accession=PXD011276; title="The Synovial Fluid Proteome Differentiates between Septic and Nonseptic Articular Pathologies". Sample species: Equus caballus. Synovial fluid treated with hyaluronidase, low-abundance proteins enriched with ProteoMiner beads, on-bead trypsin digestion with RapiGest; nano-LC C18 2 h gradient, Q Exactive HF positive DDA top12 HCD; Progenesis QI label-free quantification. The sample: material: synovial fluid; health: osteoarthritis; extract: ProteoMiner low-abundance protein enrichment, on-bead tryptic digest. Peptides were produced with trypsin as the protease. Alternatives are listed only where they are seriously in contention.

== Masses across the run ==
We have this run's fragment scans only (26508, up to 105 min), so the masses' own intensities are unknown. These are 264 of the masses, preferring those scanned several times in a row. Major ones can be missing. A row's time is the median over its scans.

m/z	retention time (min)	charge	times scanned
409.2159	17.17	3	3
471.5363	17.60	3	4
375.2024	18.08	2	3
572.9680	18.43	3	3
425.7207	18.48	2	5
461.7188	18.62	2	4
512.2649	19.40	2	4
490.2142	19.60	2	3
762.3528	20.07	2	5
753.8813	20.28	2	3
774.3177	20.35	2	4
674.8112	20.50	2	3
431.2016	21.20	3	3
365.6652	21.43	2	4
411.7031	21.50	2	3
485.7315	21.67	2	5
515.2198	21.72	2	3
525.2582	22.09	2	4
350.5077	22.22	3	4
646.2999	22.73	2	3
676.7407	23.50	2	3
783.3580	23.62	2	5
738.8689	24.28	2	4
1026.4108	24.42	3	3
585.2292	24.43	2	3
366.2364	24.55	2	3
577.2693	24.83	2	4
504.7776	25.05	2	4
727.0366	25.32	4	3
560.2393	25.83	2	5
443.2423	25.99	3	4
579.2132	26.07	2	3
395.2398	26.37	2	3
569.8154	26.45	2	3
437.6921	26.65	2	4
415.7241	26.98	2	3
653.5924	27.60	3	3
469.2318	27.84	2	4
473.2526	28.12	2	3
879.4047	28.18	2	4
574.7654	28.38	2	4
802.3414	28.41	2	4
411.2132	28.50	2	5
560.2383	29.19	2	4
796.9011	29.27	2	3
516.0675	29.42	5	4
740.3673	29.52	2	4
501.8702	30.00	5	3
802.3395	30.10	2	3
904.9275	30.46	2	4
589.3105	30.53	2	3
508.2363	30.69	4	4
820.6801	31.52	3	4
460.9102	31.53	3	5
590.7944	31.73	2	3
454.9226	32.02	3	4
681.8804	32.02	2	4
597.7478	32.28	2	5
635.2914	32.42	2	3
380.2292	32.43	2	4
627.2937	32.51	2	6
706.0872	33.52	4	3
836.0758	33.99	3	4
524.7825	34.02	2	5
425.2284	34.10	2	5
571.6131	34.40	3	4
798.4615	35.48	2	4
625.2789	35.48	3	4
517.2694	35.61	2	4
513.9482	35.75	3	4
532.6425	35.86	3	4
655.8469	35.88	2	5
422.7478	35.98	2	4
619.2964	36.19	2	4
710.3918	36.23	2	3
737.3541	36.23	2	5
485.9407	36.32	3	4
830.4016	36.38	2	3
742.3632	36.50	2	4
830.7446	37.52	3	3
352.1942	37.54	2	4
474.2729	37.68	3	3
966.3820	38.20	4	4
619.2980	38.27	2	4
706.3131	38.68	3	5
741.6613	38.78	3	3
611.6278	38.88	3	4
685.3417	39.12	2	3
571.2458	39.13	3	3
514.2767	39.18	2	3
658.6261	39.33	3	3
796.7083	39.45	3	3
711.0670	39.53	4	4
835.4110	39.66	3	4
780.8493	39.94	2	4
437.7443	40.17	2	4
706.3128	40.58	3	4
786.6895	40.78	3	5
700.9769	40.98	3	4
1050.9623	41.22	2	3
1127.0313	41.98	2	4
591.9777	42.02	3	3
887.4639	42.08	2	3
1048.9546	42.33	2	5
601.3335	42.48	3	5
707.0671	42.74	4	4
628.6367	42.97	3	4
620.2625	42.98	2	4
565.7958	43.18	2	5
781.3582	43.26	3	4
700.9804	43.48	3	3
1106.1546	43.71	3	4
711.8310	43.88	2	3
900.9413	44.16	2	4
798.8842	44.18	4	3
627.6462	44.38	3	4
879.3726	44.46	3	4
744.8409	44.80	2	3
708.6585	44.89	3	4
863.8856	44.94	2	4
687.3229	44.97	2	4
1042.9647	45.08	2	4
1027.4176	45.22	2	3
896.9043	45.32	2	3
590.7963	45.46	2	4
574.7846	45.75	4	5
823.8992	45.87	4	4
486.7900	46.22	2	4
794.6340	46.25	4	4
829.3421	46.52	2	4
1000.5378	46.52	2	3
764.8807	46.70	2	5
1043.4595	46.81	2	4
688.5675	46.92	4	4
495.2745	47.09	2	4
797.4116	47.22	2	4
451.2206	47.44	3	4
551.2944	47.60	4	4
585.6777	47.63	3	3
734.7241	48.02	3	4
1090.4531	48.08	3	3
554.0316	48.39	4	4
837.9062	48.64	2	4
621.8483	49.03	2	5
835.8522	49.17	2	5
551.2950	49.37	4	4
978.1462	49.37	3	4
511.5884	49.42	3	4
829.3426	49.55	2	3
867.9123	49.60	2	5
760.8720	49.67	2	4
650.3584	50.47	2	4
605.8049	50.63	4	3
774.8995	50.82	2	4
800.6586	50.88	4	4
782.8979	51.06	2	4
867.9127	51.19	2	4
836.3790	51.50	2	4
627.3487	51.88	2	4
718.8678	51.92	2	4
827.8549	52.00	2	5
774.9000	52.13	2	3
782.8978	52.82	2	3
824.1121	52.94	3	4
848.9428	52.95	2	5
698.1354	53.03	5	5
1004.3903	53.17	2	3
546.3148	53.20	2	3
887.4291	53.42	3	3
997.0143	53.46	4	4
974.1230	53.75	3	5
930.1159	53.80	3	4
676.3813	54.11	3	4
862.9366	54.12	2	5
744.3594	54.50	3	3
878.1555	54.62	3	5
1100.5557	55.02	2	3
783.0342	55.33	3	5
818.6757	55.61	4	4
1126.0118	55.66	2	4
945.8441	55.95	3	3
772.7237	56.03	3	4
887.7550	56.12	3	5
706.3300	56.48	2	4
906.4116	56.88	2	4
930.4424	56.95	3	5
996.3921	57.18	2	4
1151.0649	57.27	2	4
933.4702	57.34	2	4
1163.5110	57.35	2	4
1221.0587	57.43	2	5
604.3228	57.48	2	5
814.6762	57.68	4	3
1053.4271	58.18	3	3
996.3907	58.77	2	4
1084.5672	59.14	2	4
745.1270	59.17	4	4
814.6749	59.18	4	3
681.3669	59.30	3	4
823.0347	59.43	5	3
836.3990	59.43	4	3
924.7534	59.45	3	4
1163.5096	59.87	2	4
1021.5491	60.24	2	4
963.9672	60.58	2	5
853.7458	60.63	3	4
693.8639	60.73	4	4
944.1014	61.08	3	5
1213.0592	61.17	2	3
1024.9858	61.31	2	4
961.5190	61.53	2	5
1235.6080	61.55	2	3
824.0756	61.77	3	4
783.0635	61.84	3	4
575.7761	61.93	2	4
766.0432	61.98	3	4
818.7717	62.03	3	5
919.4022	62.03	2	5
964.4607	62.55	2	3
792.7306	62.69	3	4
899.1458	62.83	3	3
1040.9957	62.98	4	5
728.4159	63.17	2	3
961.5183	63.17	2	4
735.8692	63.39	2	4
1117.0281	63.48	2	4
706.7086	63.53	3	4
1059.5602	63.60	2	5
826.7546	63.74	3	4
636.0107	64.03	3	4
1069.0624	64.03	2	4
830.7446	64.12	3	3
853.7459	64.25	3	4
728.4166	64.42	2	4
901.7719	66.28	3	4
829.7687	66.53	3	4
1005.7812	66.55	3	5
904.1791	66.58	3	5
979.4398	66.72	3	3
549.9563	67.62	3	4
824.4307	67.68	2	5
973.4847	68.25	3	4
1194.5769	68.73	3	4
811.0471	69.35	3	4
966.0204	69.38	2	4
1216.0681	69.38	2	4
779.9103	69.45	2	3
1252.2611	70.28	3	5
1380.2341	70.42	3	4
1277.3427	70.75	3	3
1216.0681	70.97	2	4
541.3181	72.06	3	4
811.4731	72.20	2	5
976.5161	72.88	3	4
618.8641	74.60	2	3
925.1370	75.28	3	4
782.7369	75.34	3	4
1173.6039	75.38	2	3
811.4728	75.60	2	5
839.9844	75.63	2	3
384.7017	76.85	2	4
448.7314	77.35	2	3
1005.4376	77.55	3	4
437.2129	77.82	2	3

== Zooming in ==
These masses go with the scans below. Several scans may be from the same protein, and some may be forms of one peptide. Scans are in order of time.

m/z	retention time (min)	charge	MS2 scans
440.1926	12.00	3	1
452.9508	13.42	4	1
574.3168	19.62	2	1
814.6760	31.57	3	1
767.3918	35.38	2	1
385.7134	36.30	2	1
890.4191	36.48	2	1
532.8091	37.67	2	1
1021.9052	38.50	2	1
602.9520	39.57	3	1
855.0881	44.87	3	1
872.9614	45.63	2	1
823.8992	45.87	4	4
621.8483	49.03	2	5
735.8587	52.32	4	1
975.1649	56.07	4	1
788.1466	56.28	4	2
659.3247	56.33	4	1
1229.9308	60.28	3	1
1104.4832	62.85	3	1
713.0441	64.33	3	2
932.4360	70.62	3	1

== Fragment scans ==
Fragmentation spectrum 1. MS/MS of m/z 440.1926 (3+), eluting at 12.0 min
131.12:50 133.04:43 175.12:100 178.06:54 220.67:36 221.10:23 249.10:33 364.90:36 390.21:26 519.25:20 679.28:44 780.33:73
Peak annotations:
m/z 133.04: imm C(cam)
m/z 175.12: y1
m/z 390.21: y3
m/z 519.25: y4
m/z 679.28: y5
m/z 780.33: y6
Top candidate: LC[Carbamidomethyl]QHTC[Carbamidomethyl]ENTR
Posterior probability: 99%
From: Fibulin-2 (FBLN2, F6YCN2)

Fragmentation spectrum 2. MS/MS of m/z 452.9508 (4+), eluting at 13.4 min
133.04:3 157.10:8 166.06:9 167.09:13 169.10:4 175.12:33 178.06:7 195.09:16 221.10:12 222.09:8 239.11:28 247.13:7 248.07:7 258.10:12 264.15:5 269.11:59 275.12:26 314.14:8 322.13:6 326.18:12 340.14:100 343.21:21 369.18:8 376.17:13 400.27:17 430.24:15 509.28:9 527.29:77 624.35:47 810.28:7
Peak annotations:
m/z 133.04: imm C(cam)
m/z 169.10: int(PA)
m/z 175.12: y1
m/z 221.10: b2-H2O
m/z 239.11: b2
m/z 247.13: int(HH-CO)
m/z 248.07: int(SC[Carbamidomethyl])
m/z 264.15: y5 2+
m/z 275.12: int(HH)
m/z 326.18: y3-NH3
m/z 343.21: y3
m/z 376.17: b3
m/z 430.24: y4
m/z 509.28: y5-H2O
m/z 527.29: y5
m/z 624.35: y6
Top candidate: THHHSC[Carbamidomethyl]C[Carbamidomethyl]QHPPSPAR
Posterior probability: 99%
From: Extracellular matrix protein 1 (ECM1, F6QYS3)

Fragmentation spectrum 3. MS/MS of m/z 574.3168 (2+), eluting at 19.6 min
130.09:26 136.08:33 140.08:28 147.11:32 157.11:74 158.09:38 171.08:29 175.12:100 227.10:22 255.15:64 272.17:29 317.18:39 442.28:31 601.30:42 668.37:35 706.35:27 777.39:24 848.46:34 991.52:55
Peak annotations:
m/z 157.11: y1-H2O
m/z 158.09: y1-NH3
m/z 175.12: y1
m/z 227.10: int(PE)
m/z 255.15: y2-NH3
m/z 272.17: y2
m/z 442.28: y4
m/z 668.37: y6
m/z 706.35: b6
m/z 777.39: b7
m/z 991.52: y9
Top candidate: RPPEPEAVPR
Posterior probability: 99%
From: Fibulin-2 (FBLN2, F6YCN2)

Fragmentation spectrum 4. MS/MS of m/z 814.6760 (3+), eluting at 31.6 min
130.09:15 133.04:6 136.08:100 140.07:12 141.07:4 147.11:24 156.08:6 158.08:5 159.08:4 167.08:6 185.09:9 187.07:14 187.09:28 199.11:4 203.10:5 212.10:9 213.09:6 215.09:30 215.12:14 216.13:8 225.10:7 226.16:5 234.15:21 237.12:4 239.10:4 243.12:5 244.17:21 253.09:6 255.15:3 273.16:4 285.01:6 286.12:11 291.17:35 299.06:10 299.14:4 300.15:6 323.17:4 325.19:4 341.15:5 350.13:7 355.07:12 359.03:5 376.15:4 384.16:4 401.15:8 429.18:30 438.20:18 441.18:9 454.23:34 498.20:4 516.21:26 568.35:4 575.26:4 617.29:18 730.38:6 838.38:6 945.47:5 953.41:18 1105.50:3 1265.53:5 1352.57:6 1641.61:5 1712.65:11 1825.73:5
Peak annotations:
m/z 130.09: y1-NH3
m/z 133.04: imm C(cam)
m/z 136.08: imm Y
m/z 147.11: y1
m/z 167.08: int(SP-H2O)
m/z 185.09: int(SP)
m/z 216.13: y2-H2O
m/z 225.10: int(HS)
m/z 234.15: y2
m/z 243.12: b2-H2O
m/z 253.09: int(DH)
m/z 273.16: y3-H2O
m/z 291.17: y3
m/z 323.17: int(PPQ)
m/z 341.15: int(PQD)
m/z 384.16: int(YYG)
m/z 429.18: b4
m/z 438.20: int(PPQD)
m/z 454.23: y4
m/z 498.20: b5-H2O
m/z 516.21: b5
m/z 575.26: int(PPQDH)
m/z 617.29: y5
m/z 730.38: y6
m/z 838.38: b8
m/z 945.47: y9
m/z 953.41: b9
m/z 1105.50: y10
m/z 1265.53: y11
m/z 1352.57: y12
m/z 1641.61: b15
m/z 1712.65: b16
m/z 1825.73: b17
Top candidate: M[Oxidation]LAD[Dehydrated]SPPQDHSC[Carbamidomethyl]C[Carbamidomethyl]SGALYYGSK
Posterior probability: 60%
Other contenders: M[Oxidation]LADS[Dehydrated]PPQDHSC[Carbamidomethyl]C[Carbamidomethyl]SGALYYGSK 5%; another sequence or form 35%
The site of the modification is ambiguous.
From: Inter-alpha-trypsin inhibitor heavy chain 2 (ITIH2, F7DAF6), if the peptide is right

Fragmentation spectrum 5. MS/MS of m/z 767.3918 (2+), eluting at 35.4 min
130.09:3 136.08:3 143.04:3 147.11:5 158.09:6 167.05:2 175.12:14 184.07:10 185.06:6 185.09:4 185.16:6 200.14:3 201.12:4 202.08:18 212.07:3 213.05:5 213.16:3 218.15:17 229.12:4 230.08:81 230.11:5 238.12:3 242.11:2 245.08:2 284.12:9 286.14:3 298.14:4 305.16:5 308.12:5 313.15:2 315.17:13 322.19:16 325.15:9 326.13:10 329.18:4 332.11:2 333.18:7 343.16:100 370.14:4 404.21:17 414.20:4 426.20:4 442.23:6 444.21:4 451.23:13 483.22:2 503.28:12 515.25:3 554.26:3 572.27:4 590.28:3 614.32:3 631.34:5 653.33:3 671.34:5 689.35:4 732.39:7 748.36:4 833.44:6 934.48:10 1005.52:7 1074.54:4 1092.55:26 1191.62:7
Peak annotations:
m/z 130.09: y1-NH3
m/z 147.11: y1
m/z 185.16: int(LV-CO)
m/z 200.14: y2-H2O
m/z 201.12: y2-NH3
m/z 202.08: a2
m/z 212.07: b2-H2O
m/z 213.05: b2-NH3
m/z 213.16: int(LV)
m/z 218.15: y2
m/z 229.12: int(DL)
m/z 230.08: b2
m/z 230.11: int(TQ)
m/z 286.14: int(VAD)
m/z 315.17: a3
m/z 325.15: b3-H2O
m/z 326.13: b3-NH3
m/z 329.18: int(TQV)
m/z 333.18: y3
m/z 343.16: b3
m/z 404.21: y4
m/z 414.20: int(QVAD)
m/z 442.23: b4
m/z 503.28: y5
m/z 614.32: y6-NH3
m/z 631.34: y6
m/z 732.39: y7
m/z 833.44: y8
m/z 934.48: y9
m/z 1005.52: y10
m/z 1074.54: y11-H2O
m/z 1092.55: y11
m/z 1191.62: y12
Top candidate: NDLVSATTTQVADAK
Posterior probability: 99%
From: Inter-alpha-trypsin inhibitor heavy chain 2 (ITIH2, F7DAF6)

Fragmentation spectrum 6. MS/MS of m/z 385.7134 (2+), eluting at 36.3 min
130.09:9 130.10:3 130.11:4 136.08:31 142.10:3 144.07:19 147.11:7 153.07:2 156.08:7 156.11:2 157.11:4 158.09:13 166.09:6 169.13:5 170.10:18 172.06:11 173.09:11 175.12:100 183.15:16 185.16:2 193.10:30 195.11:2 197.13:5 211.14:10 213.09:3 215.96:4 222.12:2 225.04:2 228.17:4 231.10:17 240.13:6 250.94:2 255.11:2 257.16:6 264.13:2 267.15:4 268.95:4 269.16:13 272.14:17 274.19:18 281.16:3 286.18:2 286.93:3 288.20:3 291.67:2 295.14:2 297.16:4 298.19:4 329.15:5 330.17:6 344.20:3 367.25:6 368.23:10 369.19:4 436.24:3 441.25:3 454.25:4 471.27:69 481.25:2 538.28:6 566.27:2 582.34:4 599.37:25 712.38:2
Peak annotations: nothing assigned
Top candidate: not identified

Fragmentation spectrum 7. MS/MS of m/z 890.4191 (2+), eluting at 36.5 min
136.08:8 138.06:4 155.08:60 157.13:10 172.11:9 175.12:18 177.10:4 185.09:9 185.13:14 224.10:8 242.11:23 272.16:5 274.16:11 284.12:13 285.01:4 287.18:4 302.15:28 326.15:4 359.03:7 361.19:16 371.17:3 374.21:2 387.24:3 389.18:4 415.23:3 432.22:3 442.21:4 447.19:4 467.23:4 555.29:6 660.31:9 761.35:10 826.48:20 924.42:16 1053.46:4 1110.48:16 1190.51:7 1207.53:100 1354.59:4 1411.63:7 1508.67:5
Peak annotations:
m/z 136.08: imm Y
m/z 155.08: int(PG)
m/z 157.13: a2
m/z 175.12: y1
m/z 185.09: int(SP)
m/z 185.13: b2
m/z 224.10: int(SPG-H2O)
m/z 242.11: int(SPG)
m/z 272.16: b3
m/z 284.12: int(PGE)
m/z 302.15: int(PGF)
m/z 389.18: int(SPGF)
m/z 432.22: y3
m/z 447.19: int(PGEY)
m/z 555.29: b6-H2O
m/z 660.31: y5
m/z 761.35: y6
m/z 924.42: y7
m/z 1053.46: y8
m/z 1110.48: y9
m/z 1190.51: y10-NH3
m/z 1207.53: y10
m/z 1354.59: y11
m/z 1411.63: y12
m/z 1508.67: y13
Top candidate: LASPGFPGEYTNNQER
Posterior probability: 75%
Other contenders: another sequence or form 25%

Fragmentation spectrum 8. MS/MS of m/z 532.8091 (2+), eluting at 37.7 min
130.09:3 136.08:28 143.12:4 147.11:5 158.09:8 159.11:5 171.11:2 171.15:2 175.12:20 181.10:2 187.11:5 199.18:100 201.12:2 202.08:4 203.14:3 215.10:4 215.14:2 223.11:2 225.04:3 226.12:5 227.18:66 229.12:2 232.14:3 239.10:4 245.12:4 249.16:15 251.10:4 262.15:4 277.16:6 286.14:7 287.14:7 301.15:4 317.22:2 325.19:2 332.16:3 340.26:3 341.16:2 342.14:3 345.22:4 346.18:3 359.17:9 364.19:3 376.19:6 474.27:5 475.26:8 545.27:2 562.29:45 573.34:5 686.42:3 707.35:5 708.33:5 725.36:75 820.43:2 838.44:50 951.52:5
Peak annotations:
m/z 136.08: imm Y
m/z 158.09: y1-NH3
m/z 159.11: int(SV-CO)
m/z 175.12: y1
m/z 187.11: int(SV)
m/z 199.18: a2
m/z 202.08: int(SN)
m/z 223.11: int(YS-CO)
m/z 227.18: b2
m/z 249.16: int(IY-CO)
m/z 251.10: int(YS)
m/z 277.16: int(IY)
m/z 301.15: int(VSN)
m/z 340.26: b3
m/z 346.18: int(IYS-H2O)
m/z 359.17: y3-NH3
m/z 364.19: int(IYS)
m/z 376.19: y3
m/z 475.26: y4
m/z 545.27: y5-NH3
m/z 562.29: y5
m/z 707.35: y6-H2O
m/z 708.33: y6-NH3
m/z 725.36: y6
m/z 820.43: y7-H2O
m/z 838.44: y7
m/z 951.52: y8
Top candidate: LLIYSVSNR
Posterior probability: 95%
From: Ig-like domain-containing protein (A0A3Q2H839)

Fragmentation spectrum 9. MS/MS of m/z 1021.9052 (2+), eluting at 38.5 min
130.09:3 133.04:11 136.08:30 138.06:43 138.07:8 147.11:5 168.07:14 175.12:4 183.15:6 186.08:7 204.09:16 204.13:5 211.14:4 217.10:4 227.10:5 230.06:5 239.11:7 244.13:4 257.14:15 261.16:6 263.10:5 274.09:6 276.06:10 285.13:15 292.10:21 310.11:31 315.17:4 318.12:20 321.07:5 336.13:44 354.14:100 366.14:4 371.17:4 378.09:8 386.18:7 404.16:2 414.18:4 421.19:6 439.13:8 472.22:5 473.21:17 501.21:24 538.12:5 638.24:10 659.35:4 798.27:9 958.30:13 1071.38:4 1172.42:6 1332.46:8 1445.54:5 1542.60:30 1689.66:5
Peak annotations:
m/z 130.09: y1-NH3
m/z 133.04: imm C(cam)
m/z 147.11: y1
m/z 183.15: int(PI-CO)
m/z 211.14: int(PI)
m/z 239.11: int(TH)
m/z 244.13: y2-NH3
m/z 257.14: int(HF-CO)
m/z 261.16: y2
m/z 285.13: int(HF)
m/z 321.07: int(C[Carbamidomethyl]C[Carbamidomethyl])
m/z 336.13: b3-H2O
m/z 354.14: b3
m/z 371.17: int(PIC[Carbamidomethyl])
m/z 378.09: int(C[Carbamidomethyl]C[Carbamidomethyl]G)
m/z 386.18: int(THF)
m/z 404.16: y3-NH3
m/z 421.19: y3
m/z 472.22: int(PIC[Carbamidomethyl]T)
m/z 473.21: a4
m/z 501.21: b4
m/z 538.12: int(C[Carbamidomethyl]C[Carbamidomethyl]GC[Carbamidomethyl])
m/z 638.24: y5
m/z 798.27: y6
m/z 958.30: y7
m/z 1071.38: y8
m/z 1172.42: y9
m/z 1332.46: y10
m/z 1445.54: y11
m/z 1542.60: y12
m/z 1689.66: y13
Top candidate: DTHFPIC[Carbamidomethyl]TLC[Carbamidomethyl]C[Carbamidomethyl]GC[Carbamidomethyl]C[Carbamidomethyl]NK
Posterior probability: 99%
From: Hepcidin antimicrobial peptide (A0A3Q2H0R5)

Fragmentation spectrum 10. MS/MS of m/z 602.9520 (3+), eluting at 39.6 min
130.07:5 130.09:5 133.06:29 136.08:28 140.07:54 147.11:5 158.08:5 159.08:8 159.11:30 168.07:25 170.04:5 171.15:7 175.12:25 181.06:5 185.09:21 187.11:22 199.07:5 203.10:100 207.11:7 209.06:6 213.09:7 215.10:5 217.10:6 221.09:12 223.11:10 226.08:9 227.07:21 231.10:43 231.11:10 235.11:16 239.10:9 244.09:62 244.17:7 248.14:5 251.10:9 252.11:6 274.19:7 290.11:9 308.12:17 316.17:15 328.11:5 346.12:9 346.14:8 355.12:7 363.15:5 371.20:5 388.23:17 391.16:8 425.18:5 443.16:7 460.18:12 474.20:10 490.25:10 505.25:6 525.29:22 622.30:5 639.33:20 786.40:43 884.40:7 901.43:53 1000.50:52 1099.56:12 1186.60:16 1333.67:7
Peak annotations:
m/z 159.11: int(SV-CO)
m/z 175.12: y1
m/z 187.11: int(SV)
m/z 203.10: a2
m/z 207.11: int(FS-CO)
m/z 213.09: b2-H2O
m/z 215.10: int(VD)
m/z 217.10: int(FS-H2O)
m/z 231.10: b2
m/z 235.11: int(FS)
m/z 244.09: int(DQ)
m/z 252.11: int(NH)
m/z 274.19: y2
m/z 328.11: b3-H2O
m/z 346.12: b3
m/z 371.20: y3-NH3
m/z 388.23: y3
m/z 391.16: int(DQF)
m/z 525.29: y4
m/z 622.30: y5-NH3
m/z 639.33: y5
m/z 786.40: y6
m/z 884.40: y7-NH3
m/z 901.43: y7
m/z 1000.50: y8
m/z 1099.56: y9
m/z 1186.60: y10
m/z 1333.67: y11
Top candidate: TEDQFSVVDFNHNVR
Posterior probability: 99%
From: Inter-alpha-trypsin inhibitor heavy chain 2 (ITIH2, F7DAF6)

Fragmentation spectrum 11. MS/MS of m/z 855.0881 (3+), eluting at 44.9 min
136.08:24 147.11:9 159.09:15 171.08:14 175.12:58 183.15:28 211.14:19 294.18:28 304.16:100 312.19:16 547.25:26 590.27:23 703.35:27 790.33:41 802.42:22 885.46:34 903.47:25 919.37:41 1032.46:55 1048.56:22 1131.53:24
Peak annotations:
m/z 175.12: y1
m/z 183.15: int(PL-CO)
m/z 211.14: int(PL)
m/z 294.18: int(TPL-H2O)
m/z 304.16: y2
m/z 312.19: int(TPL)
m/z 547.25: y5
m/z 590.27: b5
m/z 703.35: b6
m/z 790.33: y7
m/z 802.42: b7
m/z 885.46: b8-H2O
m/z 903.47: b8
m/z 919.37: y8
m/z 1032.46: y9
m/z 1131.53: y10
Top candidate: SLDHHIVTPLTSMVIENEAGDER
Posterior probability: 99%
From: Inter-alpha-trypsin inhibitor heavy chain 2 (ITIH2, F7DAF6)

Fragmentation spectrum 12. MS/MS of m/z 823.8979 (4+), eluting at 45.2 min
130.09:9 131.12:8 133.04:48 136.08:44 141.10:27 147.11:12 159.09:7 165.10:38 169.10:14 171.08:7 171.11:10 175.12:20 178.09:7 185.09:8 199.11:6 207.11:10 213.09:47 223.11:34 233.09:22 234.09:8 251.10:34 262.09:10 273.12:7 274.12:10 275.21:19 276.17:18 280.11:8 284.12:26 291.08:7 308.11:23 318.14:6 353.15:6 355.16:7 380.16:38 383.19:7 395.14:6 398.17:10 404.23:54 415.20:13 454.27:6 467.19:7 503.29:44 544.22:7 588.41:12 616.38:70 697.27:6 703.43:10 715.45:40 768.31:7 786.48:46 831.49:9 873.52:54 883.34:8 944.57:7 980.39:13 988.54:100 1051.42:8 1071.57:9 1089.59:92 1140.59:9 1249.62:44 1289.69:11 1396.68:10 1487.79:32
Peak annotations: nothing assigned
Top candidate: unknown
Some peaks fit a peptide that may have been co-isolated: YSFC[Carbamidomethyl]TDSAVLVQTR, 2+, precursor 823.90. Ions: y1 175.12, b2 251.10, y2 276.17, b3 398.17, y3 404.23, y4 503.29, y5 616.38, y6 715.45, y7 786.48, y8 873.52, y9 988.54, y10 1089.59, y11 1249.62, y12 1396.68

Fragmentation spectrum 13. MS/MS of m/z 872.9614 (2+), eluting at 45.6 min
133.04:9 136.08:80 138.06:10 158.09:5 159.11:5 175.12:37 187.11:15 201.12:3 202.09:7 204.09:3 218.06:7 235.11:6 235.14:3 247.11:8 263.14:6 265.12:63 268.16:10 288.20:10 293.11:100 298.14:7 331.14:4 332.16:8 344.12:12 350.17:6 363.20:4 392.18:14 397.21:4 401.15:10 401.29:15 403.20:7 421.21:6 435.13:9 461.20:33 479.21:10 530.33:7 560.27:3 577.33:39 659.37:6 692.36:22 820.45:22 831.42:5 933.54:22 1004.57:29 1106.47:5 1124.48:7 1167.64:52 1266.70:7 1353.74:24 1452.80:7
Peak annotations: nothing assigned
Top candidate: unknown

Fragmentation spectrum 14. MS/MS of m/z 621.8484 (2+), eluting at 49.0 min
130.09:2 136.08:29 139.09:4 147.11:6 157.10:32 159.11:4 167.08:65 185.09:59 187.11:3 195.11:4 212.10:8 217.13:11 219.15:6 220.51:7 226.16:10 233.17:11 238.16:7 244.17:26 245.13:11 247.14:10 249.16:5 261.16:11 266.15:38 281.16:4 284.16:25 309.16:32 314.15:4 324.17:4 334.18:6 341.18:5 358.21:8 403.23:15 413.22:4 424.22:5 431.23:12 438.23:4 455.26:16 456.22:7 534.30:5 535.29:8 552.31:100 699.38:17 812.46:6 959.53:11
Peak annotations:
m/z 130.09: y1-NH3
m/z 147.11: y1
m/z 157.10: a2
m/z 159.11: int(SV-CO)
m/z 167.08: b2-H2O
m/z 185.09: b2
m/z 187.11: int(SV)
m/z 195.11: int(PP)
m/z 212.10: int(PN)
m/z 217.13: int(FP-CO)
m/z 219.15: int(VF-CO)
m/z 226.16: y2-H2O
m/z 233.17: int(FI-CO)
m/z 244.17: y2
m/z 245.13: int(FP)
m/z 247.14: int(VF)
m/z 261.16: int(FI)
m/z 266.15: b3-H2O
m/z 284.16: b3
m/z 309.16: int(PPN)
m/z 334.18: int(SVF)
m/z 341.18: y3-NH3
m/z 358.21: y3
m/z 403.23: a4
m/z 413.22: b4-H2O
m/z 431.23: b4
m/z 438.23: y4-NH3
m/z 455.26: y4
m/z 456.22: int(FPPN)
m/z 535.29: y5-NH3
m/z 552.31: y5
m/z 699.38: y6
m/z 812.46: y7
m/z 959.53: y8
Top candidate: PSVFIFPPNPK
Posterior probability: 99%
From: Immunoglobulin heavy constant mu (IGHM, A0A3Q2I9S7)

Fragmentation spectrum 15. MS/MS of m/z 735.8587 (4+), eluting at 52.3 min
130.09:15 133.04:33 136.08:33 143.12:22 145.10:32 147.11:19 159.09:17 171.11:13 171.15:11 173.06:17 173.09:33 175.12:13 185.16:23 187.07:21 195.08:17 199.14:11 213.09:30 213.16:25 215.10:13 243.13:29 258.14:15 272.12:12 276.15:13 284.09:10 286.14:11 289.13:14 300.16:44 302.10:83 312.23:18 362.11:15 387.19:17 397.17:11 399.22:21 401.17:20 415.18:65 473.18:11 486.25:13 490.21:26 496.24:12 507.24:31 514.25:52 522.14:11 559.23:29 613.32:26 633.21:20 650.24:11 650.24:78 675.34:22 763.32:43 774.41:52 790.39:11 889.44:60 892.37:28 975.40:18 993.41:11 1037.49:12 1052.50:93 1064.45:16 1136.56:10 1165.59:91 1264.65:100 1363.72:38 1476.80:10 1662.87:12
Peak annotations:
m/z 130.09: y1-NH3
m/z 133.04: imm C(cam)
m/z 136.08: imm Y
m/z 143.12: int(AV-CO)
m/z 145.10: int(TA-CO)
m/z 147.11: y1
m/z 171.11: int(AV)
m/z 171.15: int(VV-CO)
m/z 173.06: int(DG)
m/z 173.09: int(TA)
m/z 185.16: int(LV-CO)
m/z 187.07: int(GE)
m/z 199.14: int(VV)
m/z 213.16: int(LV)
m/z 215.10: int(VD)
m/z 243.13: int(LE)
m/z 258.14: y2-H2O
m/z 272.12: int(VDG)
m/z 276.15: y2
m/z 284.09: int(DGE-H2O)
m/z 286.14: int(AVD)
m/z 289.13: b2
m/z 300.16: int(GEL)
m/z 302.10: int(DGE)
m/z 312.23: int(LVV)
m/z 362.11: int(C[Carbamidomethyl]SN)
m/z 387.19: y3-H2O
m/z 399.22: int(GELV)
m/z 401.17: int(VDGE)
m/z 415.18: int(DGEL)
m/z 473.18: b4-NH3
m/z 490.21: b4
m/z 522.14: int(C[Carbamidomethyl]SNC[Carbamidomethyl])
m/z 633.21: b5-NH3
m/z 650.24: b5
m/z 675.34: y5
m/z 763.32: b6
m/z 774.41: y6
m/z 889.44: y7
m/z 892.37: b7
m/z 975.40: b8-H2O
m/z 993.41: b8
m/z 1052.50: y8
m/z 1064.45: b9
m/z 1165.59: y9
m/z 1264.65: y10
m/z 1363.72: y11
m/z 1476.80: y12
m/z 1662.87: y14
Top candidate: KC[Carbamidomethyl]SNC[Carbamidomethyl]LETAVDGELVVLYDVNREEK
Posterior probability: 99%
From: Inter-alpha-trypsin inhibitor heavy chain 2 (ITIH2, F7DAF6)

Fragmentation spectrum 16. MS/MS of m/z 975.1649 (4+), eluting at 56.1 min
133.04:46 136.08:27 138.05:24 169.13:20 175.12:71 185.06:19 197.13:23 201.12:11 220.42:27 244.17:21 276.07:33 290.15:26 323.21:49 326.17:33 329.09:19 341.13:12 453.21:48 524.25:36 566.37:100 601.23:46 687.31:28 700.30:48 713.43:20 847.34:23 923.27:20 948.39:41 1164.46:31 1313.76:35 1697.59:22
Peak annotations:
m/z 133.04: a1
m/z 136.08: imm Y
m/z 169.13: int(PV-CO)
m/z 175.12: y1
m/z 197.13: int(PV)
m/z 201.12: int(VT)
m/z 276.07: b2
m/z 290.15: y2
m/z 326.17: int(PVE)
m/z 453.21: y3
m/z 524.25: y4
m/z 601.23: b5
m/z 687.31: y5
m/z 700.30: b6
m/z 847.34: y6
m/z 948.39: y7
m/z 1164.46: y9
Top candidate: C[Carbamidomethyl]DPVEVELDNQVVTASQSNIC[Carbamidomethyl]DEESETC[Carbamidomethyl]YAYDR isolated at M+2
Posterior probability: 85%
Other contenders: another sequence or form 15%
From: Joining chain of multimeric IgA and IgM (A0A9L0RV55)

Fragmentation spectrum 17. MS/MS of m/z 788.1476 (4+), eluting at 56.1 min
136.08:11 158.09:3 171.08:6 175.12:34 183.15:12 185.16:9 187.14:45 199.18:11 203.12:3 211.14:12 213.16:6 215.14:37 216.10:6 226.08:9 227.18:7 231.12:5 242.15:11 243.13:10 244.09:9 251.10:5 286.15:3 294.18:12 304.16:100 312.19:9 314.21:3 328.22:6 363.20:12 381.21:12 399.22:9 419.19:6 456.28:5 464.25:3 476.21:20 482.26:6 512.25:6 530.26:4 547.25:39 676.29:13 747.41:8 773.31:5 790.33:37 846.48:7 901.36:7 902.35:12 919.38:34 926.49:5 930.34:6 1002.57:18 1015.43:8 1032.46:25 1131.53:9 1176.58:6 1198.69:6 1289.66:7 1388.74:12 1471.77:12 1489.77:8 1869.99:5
Against scan 11, the neutral mass is about 586.32 Da heavier. Shared peaks include scan 11's y1, y2, y5, y7, y8, y9 and y10. Shifted by that mass: that scan's b5 to 1176.58 (b10 here), b6 to 1289.66 (b11 here), b7 to 1388.74 (b12 here), b8 to 1489.77 (b13 here).
Peak annotations:
m/z 158.09: y1-NH3
m/z 175.12: y1
m/z 183.15: int(PL-CO)
m/z 185.16: int(IV-CO)
m/z 187.14: a2
m/z 199.18: int(IL-CO)
m/z 203.12: int(MV-CO)
m/z 211.14: int(PL)
m/z 213.16: int(IV)
m/z 215.14: b2
m/z 216.10: int(EN-CO)
m/z 226.08: int(EN-H2O)
m/z 227.18: int(IL)
m/z 231.12: int(MV)
m/z 242.15: int(LQ)
m/z 243.13: int(IE)
m/z 244.09: int(EN)
m/z 286.15: y2-H2O
m/z 294.18: int(TPL-H2O)
m/z 304.16: y2
m/z 312.19: int(TPL)
m/z 314.21: int(IVT)
m/z 328.22: b3
m/z 399.22: int(PLTS)
m/z 419.19: y3
m/z 456.28: b4
m/z 476.21: y4
m/z 530.26: int(PLTSM)
m/z 547.25: y5
m/z 676.29: y6
m/z 773.31: y7-NH3
m/z 790.33: y7
m/z 901.36: y8-H2O
m/z 902.35: y8-NH3
m/z 919.38: y8
m/z 1015.43: y9-NH3
m/z 1032.46: y9
m/z 1131.53: y10
m/z 1176.58: b10
m/z 1289.66: b11
m/z 1388.74: b12
m/z 1471.77: b13-H2O
m/z 1489.77: b13
m/z 1869.99: b17-H2O
Top candidate: TILQMSLDHHIVTPLTSMVIENEAGDER
Posterior probability: 99%
From: Inter-alpha-trypsin inhibitor heavy chain 2 (ITIH2, F7DAF6)

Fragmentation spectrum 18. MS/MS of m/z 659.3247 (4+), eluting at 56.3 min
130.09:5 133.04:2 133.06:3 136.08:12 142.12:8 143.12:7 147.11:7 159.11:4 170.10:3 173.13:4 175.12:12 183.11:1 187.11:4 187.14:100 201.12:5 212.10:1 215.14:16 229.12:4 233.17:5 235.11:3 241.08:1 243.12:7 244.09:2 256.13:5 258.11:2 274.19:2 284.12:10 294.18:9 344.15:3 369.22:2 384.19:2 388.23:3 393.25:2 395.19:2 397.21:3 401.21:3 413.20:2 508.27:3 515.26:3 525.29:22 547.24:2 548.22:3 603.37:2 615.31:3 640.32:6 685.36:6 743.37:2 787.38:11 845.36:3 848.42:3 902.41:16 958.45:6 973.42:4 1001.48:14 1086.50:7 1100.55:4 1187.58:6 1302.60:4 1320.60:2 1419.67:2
Against scan 10, the neutral mass is about 827.44 Da heavier. Recurring here: scan 10's y1, y2, y3 and y4.
Peak annotations:
m/z 159.11: int(SV-CO)
m/z 175.12: y1
m/z 187.11: int(SV)
m/z 187.14: a2
m/z 201.12: int(LD-CO)
m/z 215.14: b2
m/z 229.12: int(LD)
m/z 235.11: int(FS)
m/z 244.09: int(DQ)
m/z 274.19: y2
m/z 344.15: int(LDD)
m/z 388.23: y3
m/z 525.29: y4
m/z 640.32: y5
m/z 787.38: y6
m/z 902.41: y7
m/z 1001.48: y8
m/z 1100.55: y9
m/z 1187.58: y10
Top candidate: TILDDLRTEDQFSVVDFN[Deamidated]HNVR
Posterior probability: 99%
From: Inter-alpha-trypsin inhibitor heavy chain 2 (ITIH2, F7DAF6)

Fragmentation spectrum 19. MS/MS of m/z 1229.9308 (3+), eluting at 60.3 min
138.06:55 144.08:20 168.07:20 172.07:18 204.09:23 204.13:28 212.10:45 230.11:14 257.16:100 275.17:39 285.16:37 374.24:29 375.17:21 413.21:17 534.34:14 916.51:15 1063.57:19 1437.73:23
Peak annotations:
m/z 144.08: a1
m/z 172.07: b1
m/z 204.13: y2
m/z 212.10: int(PN)
m/z 230.11: int(TQ)
m/z 257.16: a2
m/z 275.17: y3
m/z 285.16: b2
m/z 374.24: y4
m/z 375.17: int(NYP)
m/z 413.21: b3
m/z 916.51: y10
m/z 1063.57: y11
m/z 1437.73: y14
Top candidate: [Carbamidomethyl]-NIQFNYPHTSVTDVTQNSFPNYFGGSEIVVAGK
Posterior probability: 40%
Other contenders: another sequence or form 60%
From: Inter-alpha-trypsin inhibitor heavy chain 2 (ITIH2, F7DAF6), if the peptide is right

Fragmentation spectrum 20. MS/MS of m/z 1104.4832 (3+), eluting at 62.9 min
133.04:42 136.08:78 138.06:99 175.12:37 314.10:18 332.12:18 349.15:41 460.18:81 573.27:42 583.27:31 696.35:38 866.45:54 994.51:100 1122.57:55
Peak annotations:
m/z 133.04: imm C(cam)
m/z 136.08: imm Y
m/z 175.12: y1
m/z 332.12: b3
m/z 349.15: int(GYQ)
m/z 460.18: b4
m/z 573.27: b5
m/z 583.27: y4
m/z 696.35: y5
m/z 866.45: y7
m/z 994.51: y9
m/z 1122.57: y10
Top candidate: [Gln->pyro-Glu]-QGYQLAEDGHTC[Carbamidomethyl]TDIDEC[Carbamidomethyl]IQGAGILC[Carbamidomethyl]TFR
Posterior probability: 90%
From: Fibulin-2 (FBLN2, F6YCN2)

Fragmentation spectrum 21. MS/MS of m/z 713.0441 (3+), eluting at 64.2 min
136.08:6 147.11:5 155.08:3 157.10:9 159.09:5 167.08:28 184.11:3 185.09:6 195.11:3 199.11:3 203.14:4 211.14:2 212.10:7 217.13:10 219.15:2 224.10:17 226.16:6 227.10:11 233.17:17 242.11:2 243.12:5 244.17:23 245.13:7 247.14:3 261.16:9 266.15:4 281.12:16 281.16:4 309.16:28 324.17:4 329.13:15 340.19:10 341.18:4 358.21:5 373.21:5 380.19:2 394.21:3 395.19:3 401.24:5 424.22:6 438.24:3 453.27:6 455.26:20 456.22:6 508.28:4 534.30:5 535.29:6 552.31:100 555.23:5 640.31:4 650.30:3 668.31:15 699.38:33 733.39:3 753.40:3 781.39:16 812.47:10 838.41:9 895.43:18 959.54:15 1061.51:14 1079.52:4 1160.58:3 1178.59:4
Against scan 14, the neutral mass is about 894.43 Da heavier. Shared peaks include scan 14's y1, y2, y3, y4, y5, y6, y7 and y8. Shifted by that mass: that scan's b2 to 1079.52 (b11 here), b3 to 1178.59 (b12 here).
Peak annotations:
m/z 147.11: y1
m/z 155.08: int(GP)
m/z 157.10: int(PS-CO)
m/z 167.08: int(PS-H2O)
m/z 184.11: int(PN-CO)
m/z 185.09: int(PS)
m/z 195.11: int(PP)
m/z 199.11: int(PE-CO)
m/z 212.10: int(PN)
m/z 217.13: int(FP-CO)
m/z 219.15: int(VF-CO)
m/z 224.10: int(GPS-H2O)
m/z 226.16: y2-H2O
m/z 227.10: int(PE)
m/z 233.17: int(FI-CO)
m/z 242.11: int(GPS)
m/z 244.17: y2
m/z 245.13: int(FP)
m/z 247.14: int(VF)
m/z 261.16: int(FI)
m/z 266.15: int(PAP)
m/z 309.16: int(PPN)
m/z 329.13: b3
m/z 340.19: int(PEL)
m/z 341.18: y3-NH3
m/z 358.21: y3
m/z 395.19: int(PAPE)
m/z 438.24: y4-NH3
m/z 453.27: int(PELL)
m/z 455.26: y4
m/z 456.22: int(FPPN)
m/z 508.28: int(PAPEL)
m/z 535.29: y5-NH3
m/z 552.31: y5
m/z 555.23: b5
m/z 640.31: a6
m/z 650.30: b6-H2O
m/z 668.31: b6
m/z 699.38: y6
m/z 753.40: a7
m/z 781.39: b7
m/z 812.47: y7
m/z 838.41: b8
m/z 895.43: b9
m/z 959.54: y8
m/z 1061.51: b11-H2O
m/z 1079.52: b11
m/z 1160.58: b12-H2O
m/z 1178.59: b12
Top candidate: C[Carbamidomethyl]PAPELLGGPSVFIFPPNPK
Posterior probability: 99%
From: Immunoglobulin heavy constant mu (IGHM, A0A3Q2I9S7)

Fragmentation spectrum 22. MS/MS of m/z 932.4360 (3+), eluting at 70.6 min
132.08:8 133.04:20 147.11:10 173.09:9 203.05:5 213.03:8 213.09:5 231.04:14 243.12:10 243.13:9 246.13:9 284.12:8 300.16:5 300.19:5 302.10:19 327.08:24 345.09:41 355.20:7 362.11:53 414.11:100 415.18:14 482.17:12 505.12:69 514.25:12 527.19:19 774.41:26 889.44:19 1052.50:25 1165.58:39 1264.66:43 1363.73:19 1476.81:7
Peak annotations:
m/z 133.04: imm C(cam)
m/z 147.11: y1
m/z 173.09: int(TA)
m/z 203.05: a2
m/z 213.03: b2-H2O
m/z 231.04: b2
m/z 243.13: int(LE)
m/z 300.16: int(GEL)
m/z 302.10: int(DGE)
m/z 327.08: b3-H2O
m/z 345.09: b3
m/z 362.11: int(SNC[Carbamidomethyl])
m/z 415.18: int(DGEL)
m/z 505.12: b4
m/z 774.41: y6
m/z 889.44: y7
m/z 1052.50: y8
m/z 1165.58: y9
m/z 1264.66: y10
m/z 1363.73: y11
m/z 1476.81: y12
Top candidate: C[Pyro-carbamidomethyl]SNC[Carbamidomethyl]LETAVDGELVVLYDVNREEK
Posterior probability: 40%
Other contenders: another sequence or form 60%
From: Inter-alpha-trypsin inhibitor heavy chain 2 (ITIH2, F7DAF6), if the peptide is right

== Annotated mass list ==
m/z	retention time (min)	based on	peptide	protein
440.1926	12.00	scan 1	LC[Carbamidomethyl]QHTC[Carbamidomethyl]ENTR	FBLN2
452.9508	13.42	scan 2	THHHSC[Carbamidomethyl]C[Carbamidomethyl]QHPPSPAR	ECM1
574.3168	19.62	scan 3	RPPEPEAVPR	FBLN2
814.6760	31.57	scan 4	M[Oxidation]LAD[Dehydrated]SPPQDHSC[Carbamidomethyl]C[Carbamidomethyl]SGALYYGSK (uncertain)	ITIH2, if the peptide is right
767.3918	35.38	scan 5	NDLVSATTTQVADAK	ITIH2
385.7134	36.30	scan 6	unassigned	-
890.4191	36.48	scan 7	LASPGFPGEYTNNQER (uncertain)	-
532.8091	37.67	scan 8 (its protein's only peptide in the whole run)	LLIYSVSNR	Ig-like domain-containing protein (A0A3Q2H839) (rests on one peptide)
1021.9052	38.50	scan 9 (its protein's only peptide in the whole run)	DTHFPIC[Carbamidomethyl]TLC[Carbamidomethyl]C[Carbamidomethyl]GC[Carbamidomethyl]C[Carbamidomethyl]NK	Hepcidin antimicrobial peptide (A0A3Q2H0R5) (rests on one peptide)
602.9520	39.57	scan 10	TEDQFSVVDFNHNVR	ITIH2
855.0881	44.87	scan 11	SLDHHIVTPLTSMVIENEAGDER	ITIH2
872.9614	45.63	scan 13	unassigned	-
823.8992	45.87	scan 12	unassigned	-
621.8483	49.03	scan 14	PSVFIFPPNPK	IGHM
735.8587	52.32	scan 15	KC[Carbamidomethyl]SNC[Carbamidomethyl]LETAVDGELVVLYDVNREEK	ITIH2
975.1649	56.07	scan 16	C[Carbamidomethyl]DPVEVELDNQVVTASQSNIC[Carbamidomethyl]DEESETC[Carbamidomethyl]YAYDR isolated at M+2	Joining chain of multimeric IgA and IgM (A0A9L0RV55)
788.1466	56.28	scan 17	TILQMSLDHHIVTPLTSMVIENEAGDER	ITIH2
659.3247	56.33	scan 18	TILDDLRTEDQFSVVDFN[Deamidated]HNVR	ITIH2
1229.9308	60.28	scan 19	[Carbamidomethyl]-NIQFNYPHTSVTDVTQNSFPNYFGGSEIVVAGK (only a guess)	ITIH2, if the peptide is right
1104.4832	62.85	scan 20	[Gln->pyro-Glu]-QGYQLAEDGHTC[Carbamidomethyl]TDIDEC[Carbamidomethyl]IQGAGILC[Carbamidomethyl]TFR	FBLN2
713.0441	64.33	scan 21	C[Carbamidomethyl]PAPELLGGPSVFIFPPNPK	IGHM
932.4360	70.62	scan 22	C[Pyro-carbamidomethyl]SNC[Carbamidomethyl]LETAVDGELVVLYDVNREEK (only a guess)	ITIH2, if the peptide is right

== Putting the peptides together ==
- Scans 1, 3 and 20: 3 peptides of Fibulin-2 (FBLN2, F6YCN2). These scans cover residues 565-574, 958-967 and 1015-1043 of its 1230 residues.
- Scans 5, 10, 11, 15, 17 and 18: 6 peptides of Inter-alpha-trypsin inhibitor heavy chain 2 (ITIH2, F7DAF6). These scans cover residues 260-284, 335-356, 360-374 and 611-638 of its 946 residues. Scans 4, 19 and 22 may belong here too.
- Scans 14 and 21: 2 peptides of Immunoglobulin heavy constant mu (IGHM, A0A3Q2I9S7). These scans cover residues 145-164 of its 453 residues.